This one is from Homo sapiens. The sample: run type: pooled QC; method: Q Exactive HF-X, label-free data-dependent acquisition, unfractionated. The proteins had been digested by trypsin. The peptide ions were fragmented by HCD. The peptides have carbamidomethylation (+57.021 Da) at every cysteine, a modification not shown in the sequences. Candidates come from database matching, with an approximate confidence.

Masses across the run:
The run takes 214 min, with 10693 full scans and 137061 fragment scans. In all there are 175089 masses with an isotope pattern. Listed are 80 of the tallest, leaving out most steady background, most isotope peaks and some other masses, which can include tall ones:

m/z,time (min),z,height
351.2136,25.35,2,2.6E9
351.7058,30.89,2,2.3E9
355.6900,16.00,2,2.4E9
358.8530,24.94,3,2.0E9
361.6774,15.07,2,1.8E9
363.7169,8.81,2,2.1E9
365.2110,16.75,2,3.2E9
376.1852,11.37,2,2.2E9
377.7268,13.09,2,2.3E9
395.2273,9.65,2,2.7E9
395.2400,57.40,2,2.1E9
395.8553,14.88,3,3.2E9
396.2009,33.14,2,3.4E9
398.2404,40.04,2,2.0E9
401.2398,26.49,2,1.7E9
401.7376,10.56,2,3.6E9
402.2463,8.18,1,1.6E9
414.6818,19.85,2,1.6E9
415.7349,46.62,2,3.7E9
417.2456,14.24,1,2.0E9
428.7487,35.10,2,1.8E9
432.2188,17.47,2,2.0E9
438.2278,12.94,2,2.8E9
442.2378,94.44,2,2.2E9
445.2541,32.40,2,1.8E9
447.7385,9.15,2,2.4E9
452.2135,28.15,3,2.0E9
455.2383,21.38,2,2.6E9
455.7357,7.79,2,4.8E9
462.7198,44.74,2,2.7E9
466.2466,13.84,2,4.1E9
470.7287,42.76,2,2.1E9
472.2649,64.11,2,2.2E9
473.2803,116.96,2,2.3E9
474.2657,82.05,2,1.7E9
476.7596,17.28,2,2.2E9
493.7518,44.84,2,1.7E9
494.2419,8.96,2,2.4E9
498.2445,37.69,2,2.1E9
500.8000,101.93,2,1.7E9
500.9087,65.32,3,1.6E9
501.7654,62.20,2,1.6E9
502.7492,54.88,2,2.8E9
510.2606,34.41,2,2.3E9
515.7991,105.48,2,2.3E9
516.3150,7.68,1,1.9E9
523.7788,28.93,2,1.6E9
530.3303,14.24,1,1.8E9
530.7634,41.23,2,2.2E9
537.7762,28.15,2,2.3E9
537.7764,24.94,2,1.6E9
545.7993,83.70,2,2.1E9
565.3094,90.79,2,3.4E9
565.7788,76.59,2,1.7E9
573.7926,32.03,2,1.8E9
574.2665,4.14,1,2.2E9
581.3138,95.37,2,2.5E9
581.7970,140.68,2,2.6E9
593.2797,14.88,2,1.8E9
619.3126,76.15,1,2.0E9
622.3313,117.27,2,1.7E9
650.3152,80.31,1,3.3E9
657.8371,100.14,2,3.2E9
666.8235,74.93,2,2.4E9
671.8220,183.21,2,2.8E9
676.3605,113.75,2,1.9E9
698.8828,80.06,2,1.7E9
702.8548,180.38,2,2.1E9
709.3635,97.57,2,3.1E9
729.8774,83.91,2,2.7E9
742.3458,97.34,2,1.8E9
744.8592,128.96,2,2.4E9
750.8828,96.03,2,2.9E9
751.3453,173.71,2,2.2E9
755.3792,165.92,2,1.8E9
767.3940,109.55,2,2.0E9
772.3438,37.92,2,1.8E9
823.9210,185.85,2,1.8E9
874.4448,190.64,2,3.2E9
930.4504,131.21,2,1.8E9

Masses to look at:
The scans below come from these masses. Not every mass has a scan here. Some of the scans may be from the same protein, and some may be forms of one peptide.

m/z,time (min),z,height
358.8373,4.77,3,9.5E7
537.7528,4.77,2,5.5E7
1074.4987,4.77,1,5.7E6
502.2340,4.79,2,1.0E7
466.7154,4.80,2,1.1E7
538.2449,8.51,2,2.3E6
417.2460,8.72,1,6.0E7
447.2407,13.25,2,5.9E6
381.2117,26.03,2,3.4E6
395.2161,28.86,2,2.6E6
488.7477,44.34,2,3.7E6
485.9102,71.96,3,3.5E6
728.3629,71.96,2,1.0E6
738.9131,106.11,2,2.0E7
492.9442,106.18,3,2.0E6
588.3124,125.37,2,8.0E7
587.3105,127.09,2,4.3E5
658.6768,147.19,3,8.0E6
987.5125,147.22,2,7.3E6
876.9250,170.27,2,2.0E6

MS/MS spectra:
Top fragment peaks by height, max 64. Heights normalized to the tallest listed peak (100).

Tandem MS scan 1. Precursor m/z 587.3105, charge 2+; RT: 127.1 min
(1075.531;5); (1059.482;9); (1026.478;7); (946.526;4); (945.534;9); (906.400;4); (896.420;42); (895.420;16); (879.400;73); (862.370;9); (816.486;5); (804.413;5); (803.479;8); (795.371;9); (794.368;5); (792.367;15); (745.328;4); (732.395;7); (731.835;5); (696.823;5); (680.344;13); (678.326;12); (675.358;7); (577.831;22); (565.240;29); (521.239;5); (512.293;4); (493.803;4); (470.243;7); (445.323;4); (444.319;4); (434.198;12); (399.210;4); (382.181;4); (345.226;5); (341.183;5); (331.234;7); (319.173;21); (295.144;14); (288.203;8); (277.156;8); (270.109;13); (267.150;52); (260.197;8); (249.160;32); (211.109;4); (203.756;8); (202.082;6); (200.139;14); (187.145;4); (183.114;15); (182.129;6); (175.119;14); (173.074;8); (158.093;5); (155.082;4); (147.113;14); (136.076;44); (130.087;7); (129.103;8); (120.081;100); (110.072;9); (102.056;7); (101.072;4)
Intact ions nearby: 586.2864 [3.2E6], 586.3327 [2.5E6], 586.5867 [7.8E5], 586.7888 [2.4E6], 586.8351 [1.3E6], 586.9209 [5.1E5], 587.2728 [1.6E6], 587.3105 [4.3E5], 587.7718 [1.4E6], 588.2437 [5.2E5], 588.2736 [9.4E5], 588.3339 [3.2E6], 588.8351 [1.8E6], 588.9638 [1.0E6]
Best match: unassigned
Several fragments fit a peptide of similar m/z: FFSNLMDSGR/2 at m/z 587.27, with 175.119 y1 | 295.144 b2 | 319.173 y3 | 434.198 y4 | 565.240 y5 | 678.326 y6 | 792.367 y7 | 879.400 y8

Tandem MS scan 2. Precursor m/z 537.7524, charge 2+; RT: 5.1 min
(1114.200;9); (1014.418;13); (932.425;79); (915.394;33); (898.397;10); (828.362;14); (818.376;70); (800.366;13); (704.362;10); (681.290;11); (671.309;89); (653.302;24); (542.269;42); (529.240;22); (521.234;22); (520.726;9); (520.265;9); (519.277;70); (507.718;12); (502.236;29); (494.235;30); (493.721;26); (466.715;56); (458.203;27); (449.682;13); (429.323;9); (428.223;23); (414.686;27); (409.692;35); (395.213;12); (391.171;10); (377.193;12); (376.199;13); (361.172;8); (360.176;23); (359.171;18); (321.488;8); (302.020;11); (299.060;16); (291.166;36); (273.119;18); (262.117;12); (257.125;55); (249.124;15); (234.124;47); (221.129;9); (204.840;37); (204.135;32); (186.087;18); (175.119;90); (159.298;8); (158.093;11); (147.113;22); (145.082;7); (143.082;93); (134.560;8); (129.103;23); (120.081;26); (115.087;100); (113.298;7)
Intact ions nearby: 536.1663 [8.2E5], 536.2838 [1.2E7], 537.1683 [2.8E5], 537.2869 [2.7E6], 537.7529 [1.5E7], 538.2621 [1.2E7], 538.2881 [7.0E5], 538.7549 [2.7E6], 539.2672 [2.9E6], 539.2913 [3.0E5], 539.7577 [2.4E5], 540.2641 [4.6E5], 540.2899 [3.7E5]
Best match: AANFENHSGK, firm
Protein: Vinculin (VCL, P18206)
Peak identities: 115.087 a2 | 120.081 immonium F | 129.103 y1-18 | 143.082 b2 | 147.113 y1 | 158.093 internal-AN-28 | 186.087 internal-AN | 204.135 y2 | 234.124 internal-NF-28 | 257.125 b3 | 262.117 internal-NF | 291.166 y3 | 409.692 y7^2 | 428.223 y4 | 458.203 y8-17^2 | 466.715 y8^2 | 493.721 y9-17^2 | 502.236 y9^2 | 529.240 precursor-17^2 | 542.269 y5 | 653.302 y6-18 | 671.309 y6 | 800.366 y7-18 | 818.376 y7 | 915.394 y8-17 | 932.425 y8

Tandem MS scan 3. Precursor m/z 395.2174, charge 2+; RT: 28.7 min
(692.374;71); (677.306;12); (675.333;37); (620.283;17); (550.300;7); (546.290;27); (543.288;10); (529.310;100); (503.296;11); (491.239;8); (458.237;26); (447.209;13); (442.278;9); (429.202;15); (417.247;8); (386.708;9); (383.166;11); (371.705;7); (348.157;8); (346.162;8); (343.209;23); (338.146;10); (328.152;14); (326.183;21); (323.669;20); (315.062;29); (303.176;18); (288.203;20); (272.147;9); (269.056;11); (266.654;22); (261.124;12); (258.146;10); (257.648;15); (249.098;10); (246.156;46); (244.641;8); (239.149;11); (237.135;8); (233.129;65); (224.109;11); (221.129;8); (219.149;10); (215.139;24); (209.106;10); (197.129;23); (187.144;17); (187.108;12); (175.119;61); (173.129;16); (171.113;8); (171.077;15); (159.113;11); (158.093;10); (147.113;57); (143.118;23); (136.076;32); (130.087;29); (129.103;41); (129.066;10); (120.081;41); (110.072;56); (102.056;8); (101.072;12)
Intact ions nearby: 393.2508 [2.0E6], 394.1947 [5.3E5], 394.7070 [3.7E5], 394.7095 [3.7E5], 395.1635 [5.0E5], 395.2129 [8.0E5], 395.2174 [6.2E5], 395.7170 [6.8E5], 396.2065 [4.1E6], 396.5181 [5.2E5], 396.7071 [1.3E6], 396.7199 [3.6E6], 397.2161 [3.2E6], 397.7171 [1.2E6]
Best match: PYSVPAR, firm
Protein: Vinculin (VCL, P18206)
Peak identities: 136.076 immonium Y | 158.093 y1-17 | 175.119 y1 | 233.129 a2 | 246.156 y2 | 261.124 b2 | 326.183 y3-17 | 343.209 y3 | 348.157 b3 | 386.708 precursor-17^2 | 442.278 y4 | 529.310 y5 | 692.374 y6

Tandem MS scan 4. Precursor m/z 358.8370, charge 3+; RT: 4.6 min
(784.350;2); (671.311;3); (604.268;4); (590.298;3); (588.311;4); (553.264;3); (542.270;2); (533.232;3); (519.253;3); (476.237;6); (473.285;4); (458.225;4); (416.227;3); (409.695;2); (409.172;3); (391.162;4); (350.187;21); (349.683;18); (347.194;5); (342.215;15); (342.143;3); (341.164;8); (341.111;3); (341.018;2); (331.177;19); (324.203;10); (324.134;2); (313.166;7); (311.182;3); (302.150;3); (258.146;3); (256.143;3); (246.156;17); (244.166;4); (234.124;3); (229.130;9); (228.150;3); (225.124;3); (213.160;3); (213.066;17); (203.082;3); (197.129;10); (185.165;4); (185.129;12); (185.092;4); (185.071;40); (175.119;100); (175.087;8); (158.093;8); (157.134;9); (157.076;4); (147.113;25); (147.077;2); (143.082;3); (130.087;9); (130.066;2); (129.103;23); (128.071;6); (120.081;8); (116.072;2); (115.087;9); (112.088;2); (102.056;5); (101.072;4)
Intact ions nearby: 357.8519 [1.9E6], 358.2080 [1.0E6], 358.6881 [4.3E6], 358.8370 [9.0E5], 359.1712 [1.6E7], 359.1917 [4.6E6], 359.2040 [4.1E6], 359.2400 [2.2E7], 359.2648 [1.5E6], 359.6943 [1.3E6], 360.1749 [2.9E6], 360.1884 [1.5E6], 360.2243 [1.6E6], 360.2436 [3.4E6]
Same neutral mass as scan 2, in a different charge state. Recurring here: that scan's b2, y1, y5, y6 and y7^2.
Best match: AANFENHSGK, good
Protein: Vinculin (VCL, P18206)
Peak identities: 102.056 immonium E | 115.087 a2 | 120.081 immonium F | 129.103 y1-18 | 130.087 y1-17 | 143.082 b2 | 147.113 y1 | 229.130 a3 | 409.695 y7^2 | 533.232 b5 | 542.270 y5 | 671.311 y6 | 784.350 b7

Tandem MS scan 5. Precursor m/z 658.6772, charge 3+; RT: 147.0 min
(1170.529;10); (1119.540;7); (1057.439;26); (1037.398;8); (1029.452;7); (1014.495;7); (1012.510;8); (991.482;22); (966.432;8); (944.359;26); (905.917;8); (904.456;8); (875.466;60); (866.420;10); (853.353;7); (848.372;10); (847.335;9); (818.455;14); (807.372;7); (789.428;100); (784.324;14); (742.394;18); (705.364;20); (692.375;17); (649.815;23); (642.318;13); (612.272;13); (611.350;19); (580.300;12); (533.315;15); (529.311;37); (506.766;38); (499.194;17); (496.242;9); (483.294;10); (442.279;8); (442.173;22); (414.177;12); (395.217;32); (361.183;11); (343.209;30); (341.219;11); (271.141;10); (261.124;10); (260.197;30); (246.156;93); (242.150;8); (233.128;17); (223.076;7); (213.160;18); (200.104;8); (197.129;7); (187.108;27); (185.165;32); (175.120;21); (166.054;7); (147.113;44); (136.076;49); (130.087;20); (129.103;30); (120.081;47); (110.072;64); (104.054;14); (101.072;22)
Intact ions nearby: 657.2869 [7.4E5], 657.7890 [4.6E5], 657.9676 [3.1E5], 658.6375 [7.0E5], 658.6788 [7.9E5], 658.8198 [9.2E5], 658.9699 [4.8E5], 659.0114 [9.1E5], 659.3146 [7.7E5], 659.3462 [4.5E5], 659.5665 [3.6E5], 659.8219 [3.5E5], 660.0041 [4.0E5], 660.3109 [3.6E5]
Relative to scan 3, this peptide measures about 1184.59 Da heavier. Recurring here: that scan's y1, y2, y3, y4, y5 and y6.
Best match: LVQAAQMLQSDPYSVPAR, firm
Protein: Vinculin (VCL, P18206)
Peak identities: 101.072 immonium Q | 104.054 immonium M | 136.076 immonium Y | 175.120 y1 | 185.165 a2 | 187.108 internal-SV | 197.129 internal-VP | 200.104 internal-QA | 213.160 b2 | 233.128 internal-PY-28 | 242.150 internal-LQ | 246.156 y2 | 261.124 internal-PY | 271.141 internal-QAA | 341.219 b3 | 343.209 y3 | 395.217 y7^2 | 442.279 y4 | 483.294 b5 | 496.242 y9^2 | 529.311 y5 | 611.350 b6 | 692.375 y6 | 742.394 b7 | 789.428 y7 | 904.456 y8 | 991.482 y9 | 1119.540 y10

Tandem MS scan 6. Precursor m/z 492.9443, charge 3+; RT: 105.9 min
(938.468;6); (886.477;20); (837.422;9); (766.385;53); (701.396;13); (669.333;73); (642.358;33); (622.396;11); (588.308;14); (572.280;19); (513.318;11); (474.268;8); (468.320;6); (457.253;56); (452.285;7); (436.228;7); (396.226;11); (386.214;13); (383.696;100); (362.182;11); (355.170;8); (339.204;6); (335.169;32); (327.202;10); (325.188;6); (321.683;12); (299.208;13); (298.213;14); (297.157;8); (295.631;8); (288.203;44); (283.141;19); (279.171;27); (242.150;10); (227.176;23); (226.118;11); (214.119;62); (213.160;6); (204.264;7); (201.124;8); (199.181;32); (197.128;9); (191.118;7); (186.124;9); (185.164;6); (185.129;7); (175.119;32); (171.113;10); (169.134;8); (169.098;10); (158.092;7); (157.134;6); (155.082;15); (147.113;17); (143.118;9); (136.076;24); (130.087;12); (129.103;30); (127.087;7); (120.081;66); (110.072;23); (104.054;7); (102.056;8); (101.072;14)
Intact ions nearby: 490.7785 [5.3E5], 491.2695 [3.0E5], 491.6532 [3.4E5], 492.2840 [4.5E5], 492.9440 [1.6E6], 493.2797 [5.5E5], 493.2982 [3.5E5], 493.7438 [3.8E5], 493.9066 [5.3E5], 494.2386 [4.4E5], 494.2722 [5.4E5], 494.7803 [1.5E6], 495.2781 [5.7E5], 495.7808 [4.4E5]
Best match: LLAVAATAPPDAPNR, firm
Protein: Vinculin (VCL, P18206)
Peak identities: 143.118 internal-AV-28 | 157.134 internal-LA-28 | 158.092 y1-17 | 169.098 internal-AP | 171.113 internal-AV | 175.119 y1 | 185.129 internal-LA | 199.181 a2 | 227.176 b2 | 242.150 internal-AVA | 283.141 internal-APN | 298.213 b3 | 335.169 y6^2 | 383.696 y7^2 | 386.214 y3 | 457.253 y4 | 468.320 b5 | 572.280 y5 | 622.396 b7-18 | 669.333 y6 | 766.385 y7 | 837.422 y8 | 938.468 y9

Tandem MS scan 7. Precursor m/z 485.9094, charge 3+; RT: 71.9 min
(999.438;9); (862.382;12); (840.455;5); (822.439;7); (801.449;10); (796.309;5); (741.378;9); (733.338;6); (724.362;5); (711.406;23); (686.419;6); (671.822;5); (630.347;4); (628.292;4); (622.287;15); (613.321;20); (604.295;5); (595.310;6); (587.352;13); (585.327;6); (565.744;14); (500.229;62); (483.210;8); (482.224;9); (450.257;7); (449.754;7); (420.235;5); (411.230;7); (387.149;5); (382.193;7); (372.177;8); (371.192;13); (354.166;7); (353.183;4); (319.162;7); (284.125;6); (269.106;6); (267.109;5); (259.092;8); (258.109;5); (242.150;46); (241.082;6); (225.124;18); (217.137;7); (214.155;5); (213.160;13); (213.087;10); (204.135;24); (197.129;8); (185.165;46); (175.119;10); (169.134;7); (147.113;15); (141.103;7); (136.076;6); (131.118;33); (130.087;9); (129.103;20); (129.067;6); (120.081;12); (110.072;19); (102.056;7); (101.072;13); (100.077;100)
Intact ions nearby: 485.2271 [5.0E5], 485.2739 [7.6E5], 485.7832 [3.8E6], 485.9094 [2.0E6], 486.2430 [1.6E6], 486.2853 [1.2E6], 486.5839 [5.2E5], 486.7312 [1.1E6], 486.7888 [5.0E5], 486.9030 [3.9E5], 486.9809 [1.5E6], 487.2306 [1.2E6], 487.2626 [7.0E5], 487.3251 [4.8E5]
Best match: LVIMHEEGEVDGK, firm
Protein: Vinculin (VCL, P18206)
Peak identities: 102.056 immonium E | 110.072 immonium H | 129.103 y1-18 | 130.087 y1-17 | 147.113 y1 | 185.165 a2 | 204.135 y2 | 213.160 b2 | 319.162 y3 | 382.193 internal-IMH | 565.744 y10^2 | 604.295 y6 | 622.287 y11^2 | 671.822 y12^2 | 733.338 y7 | 862.382 y8 | 999.438 y9

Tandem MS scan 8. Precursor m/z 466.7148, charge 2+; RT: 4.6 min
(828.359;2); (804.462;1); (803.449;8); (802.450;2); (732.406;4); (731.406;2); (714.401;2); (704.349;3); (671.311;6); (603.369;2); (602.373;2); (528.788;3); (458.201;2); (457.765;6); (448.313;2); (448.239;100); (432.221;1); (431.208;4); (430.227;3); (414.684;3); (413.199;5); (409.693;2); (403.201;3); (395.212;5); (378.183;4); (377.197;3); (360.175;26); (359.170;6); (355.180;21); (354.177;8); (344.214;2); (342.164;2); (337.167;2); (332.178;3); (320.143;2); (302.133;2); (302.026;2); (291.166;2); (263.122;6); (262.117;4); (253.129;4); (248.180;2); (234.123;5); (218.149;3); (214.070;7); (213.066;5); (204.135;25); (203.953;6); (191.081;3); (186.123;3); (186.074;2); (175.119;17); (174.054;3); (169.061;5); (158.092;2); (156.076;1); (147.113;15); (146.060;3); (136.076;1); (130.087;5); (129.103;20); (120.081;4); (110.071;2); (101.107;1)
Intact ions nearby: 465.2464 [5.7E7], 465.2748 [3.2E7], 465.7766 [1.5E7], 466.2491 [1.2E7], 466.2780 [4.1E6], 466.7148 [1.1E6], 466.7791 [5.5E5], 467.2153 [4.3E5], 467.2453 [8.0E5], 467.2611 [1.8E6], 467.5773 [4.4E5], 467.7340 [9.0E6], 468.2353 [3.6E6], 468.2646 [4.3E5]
Compared with scan 4, this peptide measures about 142.07 Da lighter. Recurring here: that scan's y1, y6 and y7^2.
Best match: NFENHSGK, firm
Protein: Vinculin (VCL, P18206)
Peak identities: 101.107 immonium K | 110.071 immonium H | 120.081 immonium F | 129.103 y1-18 | 130.087 y1-17 | 147.113 y1 | 186.123 y2-18 | 204.135 y2 | 234.123 a2 | 262.117 b2 | 263.122 y5-17^2 | 291.166 y3 | 409.693 y7^2 | 458.201 precursor-17^2 | 671.311 y6

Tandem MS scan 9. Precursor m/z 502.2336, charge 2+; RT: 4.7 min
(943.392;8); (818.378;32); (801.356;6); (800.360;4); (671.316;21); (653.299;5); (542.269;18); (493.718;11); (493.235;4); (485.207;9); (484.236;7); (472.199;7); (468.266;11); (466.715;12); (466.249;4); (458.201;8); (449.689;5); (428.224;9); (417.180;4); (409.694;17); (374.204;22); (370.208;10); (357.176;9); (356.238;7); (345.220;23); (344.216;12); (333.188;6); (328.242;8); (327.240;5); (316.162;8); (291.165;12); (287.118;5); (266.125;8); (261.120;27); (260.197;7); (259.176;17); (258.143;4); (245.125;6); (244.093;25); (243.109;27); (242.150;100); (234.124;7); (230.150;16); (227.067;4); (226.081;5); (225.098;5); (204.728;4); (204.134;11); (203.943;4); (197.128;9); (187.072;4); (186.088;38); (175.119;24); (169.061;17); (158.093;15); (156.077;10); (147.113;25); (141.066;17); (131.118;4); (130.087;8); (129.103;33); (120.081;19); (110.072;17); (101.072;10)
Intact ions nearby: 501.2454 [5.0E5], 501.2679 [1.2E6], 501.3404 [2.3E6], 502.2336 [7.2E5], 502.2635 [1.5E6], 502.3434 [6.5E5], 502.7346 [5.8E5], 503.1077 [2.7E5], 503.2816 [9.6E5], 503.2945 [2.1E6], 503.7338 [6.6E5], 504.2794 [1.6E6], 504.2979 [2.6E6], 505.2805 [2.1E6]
Compared with scan 4, this peptide measures about 71.04 Da lighter. The two peak together, so the shorter may have broken off the longer in the ion source. Recurring here: scan 4's y1, y5, y6 and y7^2.
Best match: ANFENHSGK, firm
Protein: Vinculin (VCL, P18206)
Peak identities: 110.072 immonium H | 120.081 immonium F | 129.103 y1-18 | 130.087 y1-17 | 147.113 y1 | 158.093 a2 | 169.061 b2-17 | 186.088 b2 | 204.134 y2 | 291.165 y3 | 409.694 y7^2 | 428.224 y4 | 458.201 y8-17^2 | 466.715 y8^2 | 493.718 precursor-17^2 | 542.269 y5 | 653.299 y6-18 | 671.316 y6 | 801.356 y7-17 | 818.378 y7

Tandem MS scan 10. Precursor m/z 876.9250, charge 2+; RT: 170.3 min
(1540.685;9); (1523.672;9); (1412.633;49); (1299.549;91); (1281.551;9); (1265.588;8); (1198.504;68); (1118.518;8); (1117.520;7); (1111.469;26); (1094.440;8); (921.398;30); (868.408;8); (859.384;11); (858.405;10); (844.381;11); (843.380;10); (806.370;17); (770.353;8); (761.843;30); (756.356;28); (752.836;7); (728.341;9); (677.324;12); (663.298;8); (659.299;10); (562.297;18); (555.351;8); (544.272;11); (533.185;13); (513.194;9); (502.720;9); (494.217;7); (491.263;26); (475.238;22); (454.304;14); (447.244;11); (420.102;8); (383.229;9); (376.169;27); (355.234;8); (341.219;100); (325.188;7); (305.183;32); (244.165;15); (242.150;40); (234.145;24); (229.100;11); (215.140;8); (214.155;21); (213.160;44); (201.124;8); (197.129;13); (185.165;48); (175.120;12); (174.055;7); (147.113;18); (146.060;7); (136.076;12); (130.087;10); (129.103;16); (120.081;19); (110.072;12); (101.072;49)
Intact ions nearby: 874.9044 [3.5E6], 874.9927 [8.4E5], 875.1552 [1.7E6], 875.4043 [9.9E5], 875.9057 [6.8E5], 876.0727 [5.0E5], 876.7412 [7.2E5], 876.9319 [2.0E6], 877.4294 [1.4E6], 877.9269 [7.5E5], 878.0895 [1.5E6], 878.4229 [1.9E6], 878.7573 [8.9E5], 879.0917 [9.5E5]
Best match: VLQLTSW(kyn)DEDAWASK, good
Protein: Vinculin (VCL, P18206)
Peak identities: 101.072 immonium Q | 129.103 y1-18 | 130.087 y1-17 | 147.113 y1 | 185.165 a2 | 197.129 internal-LT-18 | 213.160 b2 | 214.155 internal-LQ-28 | 215.140 internal-LT | 234.145 y2 | 242.150 internal-LQ | 305.183 y3 | 341.219 b3 | 355.234 internal-LQL | 454.304 b4 | 491.263 y4 | 555.351 b5 | 562.297 y5 | 677.324 y6 | 761.843 y13-18^2 | 806.370 y7 | 868.408 precursor-17^2 | 921.398 y8 | 1094.440 y9-17 | 1111.469 y9 | 1198.504 y10 | 1299.549 y11 | 1412.633 y12 | 1523.672 y13-17 | 1540.685 y13

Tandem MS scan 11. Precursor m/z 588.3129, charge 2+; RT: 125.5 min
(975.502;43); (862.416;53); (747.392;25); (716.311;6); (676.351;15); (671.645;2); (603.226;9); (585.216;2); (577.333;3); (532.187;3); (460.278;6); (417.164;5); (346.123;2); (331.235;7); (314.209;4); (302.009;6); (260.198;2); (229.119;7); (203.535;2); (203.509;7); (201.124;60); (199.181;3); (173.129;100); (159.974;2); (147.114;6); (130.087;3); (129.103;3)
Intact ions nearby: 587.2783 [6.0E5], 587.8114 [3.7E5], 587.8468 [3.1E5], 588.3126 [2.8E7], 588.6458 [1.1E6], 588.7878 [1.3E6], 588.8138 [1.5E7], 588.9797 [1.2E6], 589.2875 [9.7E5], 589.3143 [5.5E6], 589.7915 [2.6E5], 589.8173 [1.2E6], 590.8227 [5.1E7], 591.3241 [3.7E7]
Best match: SLLDASEEAIK, firm
Protein: Vinculin (VCL, P18206)
Peak identities: 129.103 y1-18 | 130.087 y1-17 | 147.114 y1 | 173.129 a2 | 201.124 b2 | 229.119 internal-LD | 260.198 y2 | 314.209 b3 | 331.235 y3 | 346.123 internal-SEE | 417.164 internal-ASEE | 460.278 y4 | 676.351 y6 | 747.392 y7 | 862.416 y8 | 975.502 y9

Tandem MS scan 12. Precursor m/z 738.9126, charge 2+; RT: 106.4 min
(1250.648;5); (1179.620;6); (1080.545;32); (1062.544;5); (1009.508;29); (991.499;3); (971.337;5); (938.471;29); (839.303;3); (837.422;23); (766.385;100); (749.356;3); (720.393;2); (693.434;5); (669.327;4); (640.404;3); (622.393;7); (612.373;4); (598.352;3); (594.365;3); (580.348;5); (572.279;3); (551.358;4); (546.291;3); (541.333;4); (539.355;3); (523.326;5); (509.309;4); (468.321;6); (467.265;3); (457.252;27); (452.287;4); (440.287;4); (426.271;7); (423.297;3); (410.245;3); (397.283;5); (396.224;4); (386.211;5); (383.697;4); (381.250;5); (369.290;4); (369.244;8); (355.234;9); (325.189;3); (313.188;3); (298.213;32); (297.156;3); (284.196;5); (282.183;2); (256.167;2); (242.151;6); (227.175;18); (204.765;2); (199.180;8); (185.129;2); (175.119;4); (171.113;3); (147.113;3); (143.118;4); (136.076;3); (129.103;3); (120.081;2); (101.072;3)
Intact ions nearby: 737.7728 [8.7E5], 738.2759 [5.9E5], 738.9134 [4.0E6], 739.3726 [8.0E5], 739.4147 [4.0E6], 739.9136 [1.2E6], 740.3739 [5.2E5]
Same neutral mass as scan 6, in a different charge state. The peaks in common include that scan's y3, y4, y5, y6, y7, y7^2, y8 and y9.
Best match: LLAVAATAPPDAPNR, firm
Protein: Vinculin (VCL, P18206)
Peak identities: 143.118 internal-AV-28 | 171.113 internal-AV | 175.119 y1 | 185.129 internal-LA | 199.180 a2 | 227.175 b2 | 242.151 internal-AVA | 284.196 internal-LAV | 298.213 b3 | 313.188 internal-AVAA | 355.234 internal-LAVA | 383.697 y7^2 | 386.211 y3 | 397.283 b4 | 457.252 y4 | 468.321 b5 | 539.355 b6 | 572.279 y5 | 622.393 b7-18 | 640.404 b7 | 669.327 y6 | 693.434 b8-18 | 749.356 y7-17 | 766.385 y7 | 837.422 y8 | 938.471 y9 | 991.499 y10-18 | 1009.508 y10 | 1062.544 y11-18 | 1080.545 y11 | 1179.620 y12 | 1250.648 y13

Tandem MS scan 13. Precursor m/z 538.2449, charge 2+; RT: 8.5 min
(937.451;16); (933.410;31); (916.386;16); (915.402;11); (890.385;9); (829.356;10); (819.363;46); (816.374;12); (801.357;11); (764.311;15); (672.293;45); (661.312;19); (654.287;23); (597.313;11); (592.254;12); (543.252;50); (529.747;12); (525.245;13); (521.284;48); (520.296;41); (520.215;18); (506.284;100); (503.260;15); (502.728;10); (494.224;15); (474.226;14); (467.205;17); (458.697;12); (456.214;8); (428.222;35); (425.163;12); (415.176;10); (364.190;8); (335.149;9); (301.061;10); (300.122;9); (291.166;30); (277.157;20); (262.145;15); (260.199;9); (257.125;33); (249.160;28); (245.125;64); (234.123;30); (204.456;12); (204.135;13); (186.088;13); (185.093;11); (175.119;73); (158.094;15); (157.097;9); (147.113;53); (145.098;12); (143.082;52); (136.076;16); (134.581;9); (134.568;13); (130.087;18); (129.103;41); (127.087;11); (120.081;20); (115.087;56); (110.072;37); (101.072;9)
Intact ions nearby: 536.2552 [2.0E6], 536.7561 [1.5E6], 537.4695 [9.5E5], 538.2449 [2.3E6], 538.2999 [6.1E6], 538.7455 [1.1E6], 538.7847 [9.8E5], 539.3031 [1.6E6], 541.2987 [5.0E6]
Against scan 2, the neutral mass is about 0.99 Da heavier. Shared peaks include that scan's b2, b3, y1, y2, y3 and y4. Moved by the same mass, divided by the ion's charge: scan 2's y5 to 543.252, y6 to 672.293, y7 to 819.363, y8 to 933.410, y8^2 to 467.205.
Best match: AANFEN(deam)HSGK, firm
Protein: Vinculin (VCL, P18206)
Peak identities: 110.072 immonium H | 115.087 a2 | 120.081 immonium F | 129.103 y1-18 | 130.087 y1-17 | 143.082 b2 | 147.113 y1 | 158.094 internal-AN-28 | 186.088 internal-AN | 204.135 y2 | 257.125 b3 | 291.166 y3 | 428.222 y4 | 458.697 y8-17^2 | 467.205 y8^2 | 502.728 y9^2 | 525.245 y5-18 | 543.252 y5 | 654.287 y6-18 | 672.293 y6 | 801.357 y7-18 | 819.363 y7 | 915.402 y8-18 | 916.386 y8-17 | 933.410 y8

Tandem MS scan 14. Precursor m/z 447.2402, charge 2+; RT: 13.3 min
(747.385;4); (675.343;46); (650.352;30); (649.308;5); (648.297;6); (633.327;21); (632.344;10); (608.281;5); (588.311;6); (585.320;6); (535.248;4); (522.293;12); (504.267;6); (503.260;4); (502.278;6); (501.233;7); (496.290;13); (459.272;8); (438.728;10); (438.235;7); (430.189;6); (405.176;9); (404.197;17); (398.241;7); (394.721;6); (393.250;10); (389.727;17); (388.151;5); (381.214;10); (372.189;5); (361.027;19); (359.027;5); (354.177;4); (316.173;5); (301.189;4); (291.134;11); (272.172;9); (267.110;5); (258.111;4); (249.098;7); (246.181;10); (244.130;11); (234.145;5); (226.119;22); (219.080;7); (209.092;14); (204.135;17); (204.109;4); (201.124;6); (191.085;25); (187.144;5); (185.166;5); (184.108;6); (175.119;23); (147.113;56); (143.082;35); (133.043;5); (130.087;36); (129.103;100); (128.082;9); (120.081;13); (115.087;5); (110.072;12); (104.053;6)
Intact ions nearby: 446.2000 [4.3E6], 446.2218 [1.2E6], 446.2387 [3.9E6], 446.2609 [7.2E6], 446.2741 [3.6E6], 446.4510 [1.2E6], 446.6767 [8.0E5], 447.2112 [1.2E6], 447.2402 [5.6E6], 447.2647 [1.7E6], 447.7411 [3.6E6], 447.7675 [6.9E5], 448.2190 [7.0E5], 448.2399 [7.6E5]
Best match: KENEFVK, good / KNEEFVK, speculative
Two adjacent residues could be the other way round.
Protein: Coiled-coil domain-containing protein 170 (CCDC170, Q8IYT3)
Peak identities (first sequence): 120.081 immonium F | 129.103 y1-18 | 130.087 y1-17 | 147.113 y1 | 246.181 y2 | 354.177 b3-18 | 372.189 b3 | 393.250 y3 | 438.235 precursor-18^2 | 438.728 precursor-17^2 | 501.233 b4 | 522.293 y4 | 648.297 b5

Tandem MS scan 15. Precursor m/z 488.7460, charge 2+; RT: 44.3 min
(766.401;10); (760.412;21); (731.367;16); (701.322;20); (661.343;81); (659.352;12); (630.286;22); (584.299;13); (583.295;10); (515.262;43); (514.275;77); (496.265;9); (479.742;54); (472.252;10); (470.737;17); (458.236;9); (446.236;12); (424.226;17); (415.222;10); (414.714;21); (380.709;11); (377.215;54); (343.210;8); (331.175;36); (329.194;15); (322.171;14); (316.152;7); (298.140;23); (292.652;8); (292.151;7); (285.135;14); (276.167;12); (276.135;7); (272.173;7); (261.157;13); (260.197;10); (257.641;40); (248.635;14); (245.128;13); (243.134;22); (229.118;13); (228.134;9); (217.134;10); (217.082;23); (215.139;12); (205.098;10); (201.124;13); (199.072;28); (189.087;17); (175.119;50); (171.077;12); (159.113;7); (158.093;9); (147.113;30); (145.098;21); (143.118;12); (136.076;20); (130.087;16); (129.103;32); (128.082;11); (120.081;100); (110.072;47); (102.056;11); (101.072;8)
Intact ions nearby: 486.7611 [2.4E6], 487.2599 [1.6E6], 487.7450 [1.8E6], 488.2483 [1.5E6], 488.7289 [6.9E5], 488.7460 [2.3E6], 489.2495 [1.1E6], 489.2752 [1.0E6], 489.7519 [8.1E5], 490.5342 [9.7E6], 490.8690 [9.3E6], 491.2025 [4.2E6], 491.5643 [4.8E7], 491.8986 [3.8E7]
Best match: no peptide assigned

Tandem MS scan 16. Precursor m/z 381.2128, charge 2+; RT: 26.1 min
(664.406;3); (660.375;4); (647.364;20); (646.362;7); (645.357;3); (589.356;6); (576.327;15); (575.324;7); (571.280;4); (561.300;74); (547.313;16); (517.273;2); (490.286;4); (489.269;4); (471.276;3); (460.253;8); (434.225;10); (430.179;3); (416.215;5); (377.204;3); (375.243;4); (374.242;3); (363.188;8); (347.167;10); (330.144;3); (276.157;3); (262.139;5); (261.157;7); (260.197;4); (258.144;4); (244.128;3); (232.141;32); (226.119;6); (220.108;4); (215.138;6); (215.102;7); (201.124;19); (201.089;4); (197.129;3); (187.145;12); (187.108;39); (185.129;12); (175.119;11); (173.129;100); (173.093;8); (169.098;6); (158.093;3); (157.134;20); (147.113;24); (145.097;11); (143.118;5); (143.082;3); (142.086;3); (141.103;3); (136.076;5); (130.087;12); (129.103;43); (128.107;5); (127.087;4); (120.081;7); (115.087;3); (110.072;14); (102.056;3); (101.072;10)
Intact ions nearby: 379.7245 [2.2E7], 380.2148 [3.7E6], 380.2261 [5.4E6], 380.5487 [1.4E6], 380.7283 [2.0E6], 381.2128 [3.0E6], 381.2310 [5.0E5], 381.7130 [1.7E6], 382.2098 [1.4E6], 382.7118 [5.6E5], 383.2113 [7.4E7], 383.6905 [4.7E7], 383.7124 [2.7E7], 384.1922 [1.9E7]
Best match: TVTLDGR, firm
Protein: Flavin reductase (NADPH) (BLVRB, P30043)
Peak identities: 158.093 y1-17 | 173.129 a2 | 175.119 y1 | 201.124 b2 | 232.141 y2 | 330.144 y3-17 | 347.167 y3 | 460.253 y4 | 561.300 y5 | 660.375 y6

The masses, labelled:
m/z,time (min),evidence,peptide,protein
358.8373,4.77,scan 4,AANFENHSGK,VCL
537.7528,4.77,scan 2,AANFENHSGK,VCL
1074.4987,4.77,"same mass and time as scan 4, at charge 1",AANFENHSGK,VCL
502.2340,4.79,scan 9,ANFENHSGK,VCL
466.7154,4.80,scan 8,NFENHSGK,VCL
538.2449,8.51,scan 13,AANFEN(deam)HSGK,VCL
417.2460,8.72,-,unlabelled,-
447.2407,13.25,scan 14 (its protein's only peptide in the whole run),KENEFVK,CCDC170 (rests on one peptide)
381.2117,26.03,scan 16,TVTLDGR,BLVRB
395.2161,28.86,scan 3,PYSVPAR,VCL
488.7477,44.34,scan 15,unlabelled,-
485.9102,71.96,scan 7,LVIMHEEGEVDGK,VCL
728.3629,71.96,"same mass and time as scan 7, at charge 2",LVIMHEEGEVDGK,VCL
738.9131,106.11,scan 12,LLAVAATAPPDAPNR,VCL
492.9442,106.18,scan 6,LLAVAATAPPDAPNR,VCL
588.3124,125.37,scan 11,SLLDASEEAIK,VCL
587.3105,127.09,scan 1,unlabelled,-
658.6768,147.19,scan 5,LVQAAQMLQSDPYSVPAR,VCL
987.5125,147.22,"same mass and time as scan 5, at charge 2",LVQAAQMLQSDPYSVPAR,VCL
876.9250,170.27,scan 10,VLQLTSW(kyn)DEDAWASK,VCL

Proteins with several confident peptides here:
- Scans 2, 3, 4, 5, 6, 7, 8, 9, 10, 11, 12 and 13: 9 peptides of Vinculin (VCL, P18206). These scans cover residues 23-35, 88-105, 247-261, 608-622, 630-639 and 721-731 of its 1134 residues.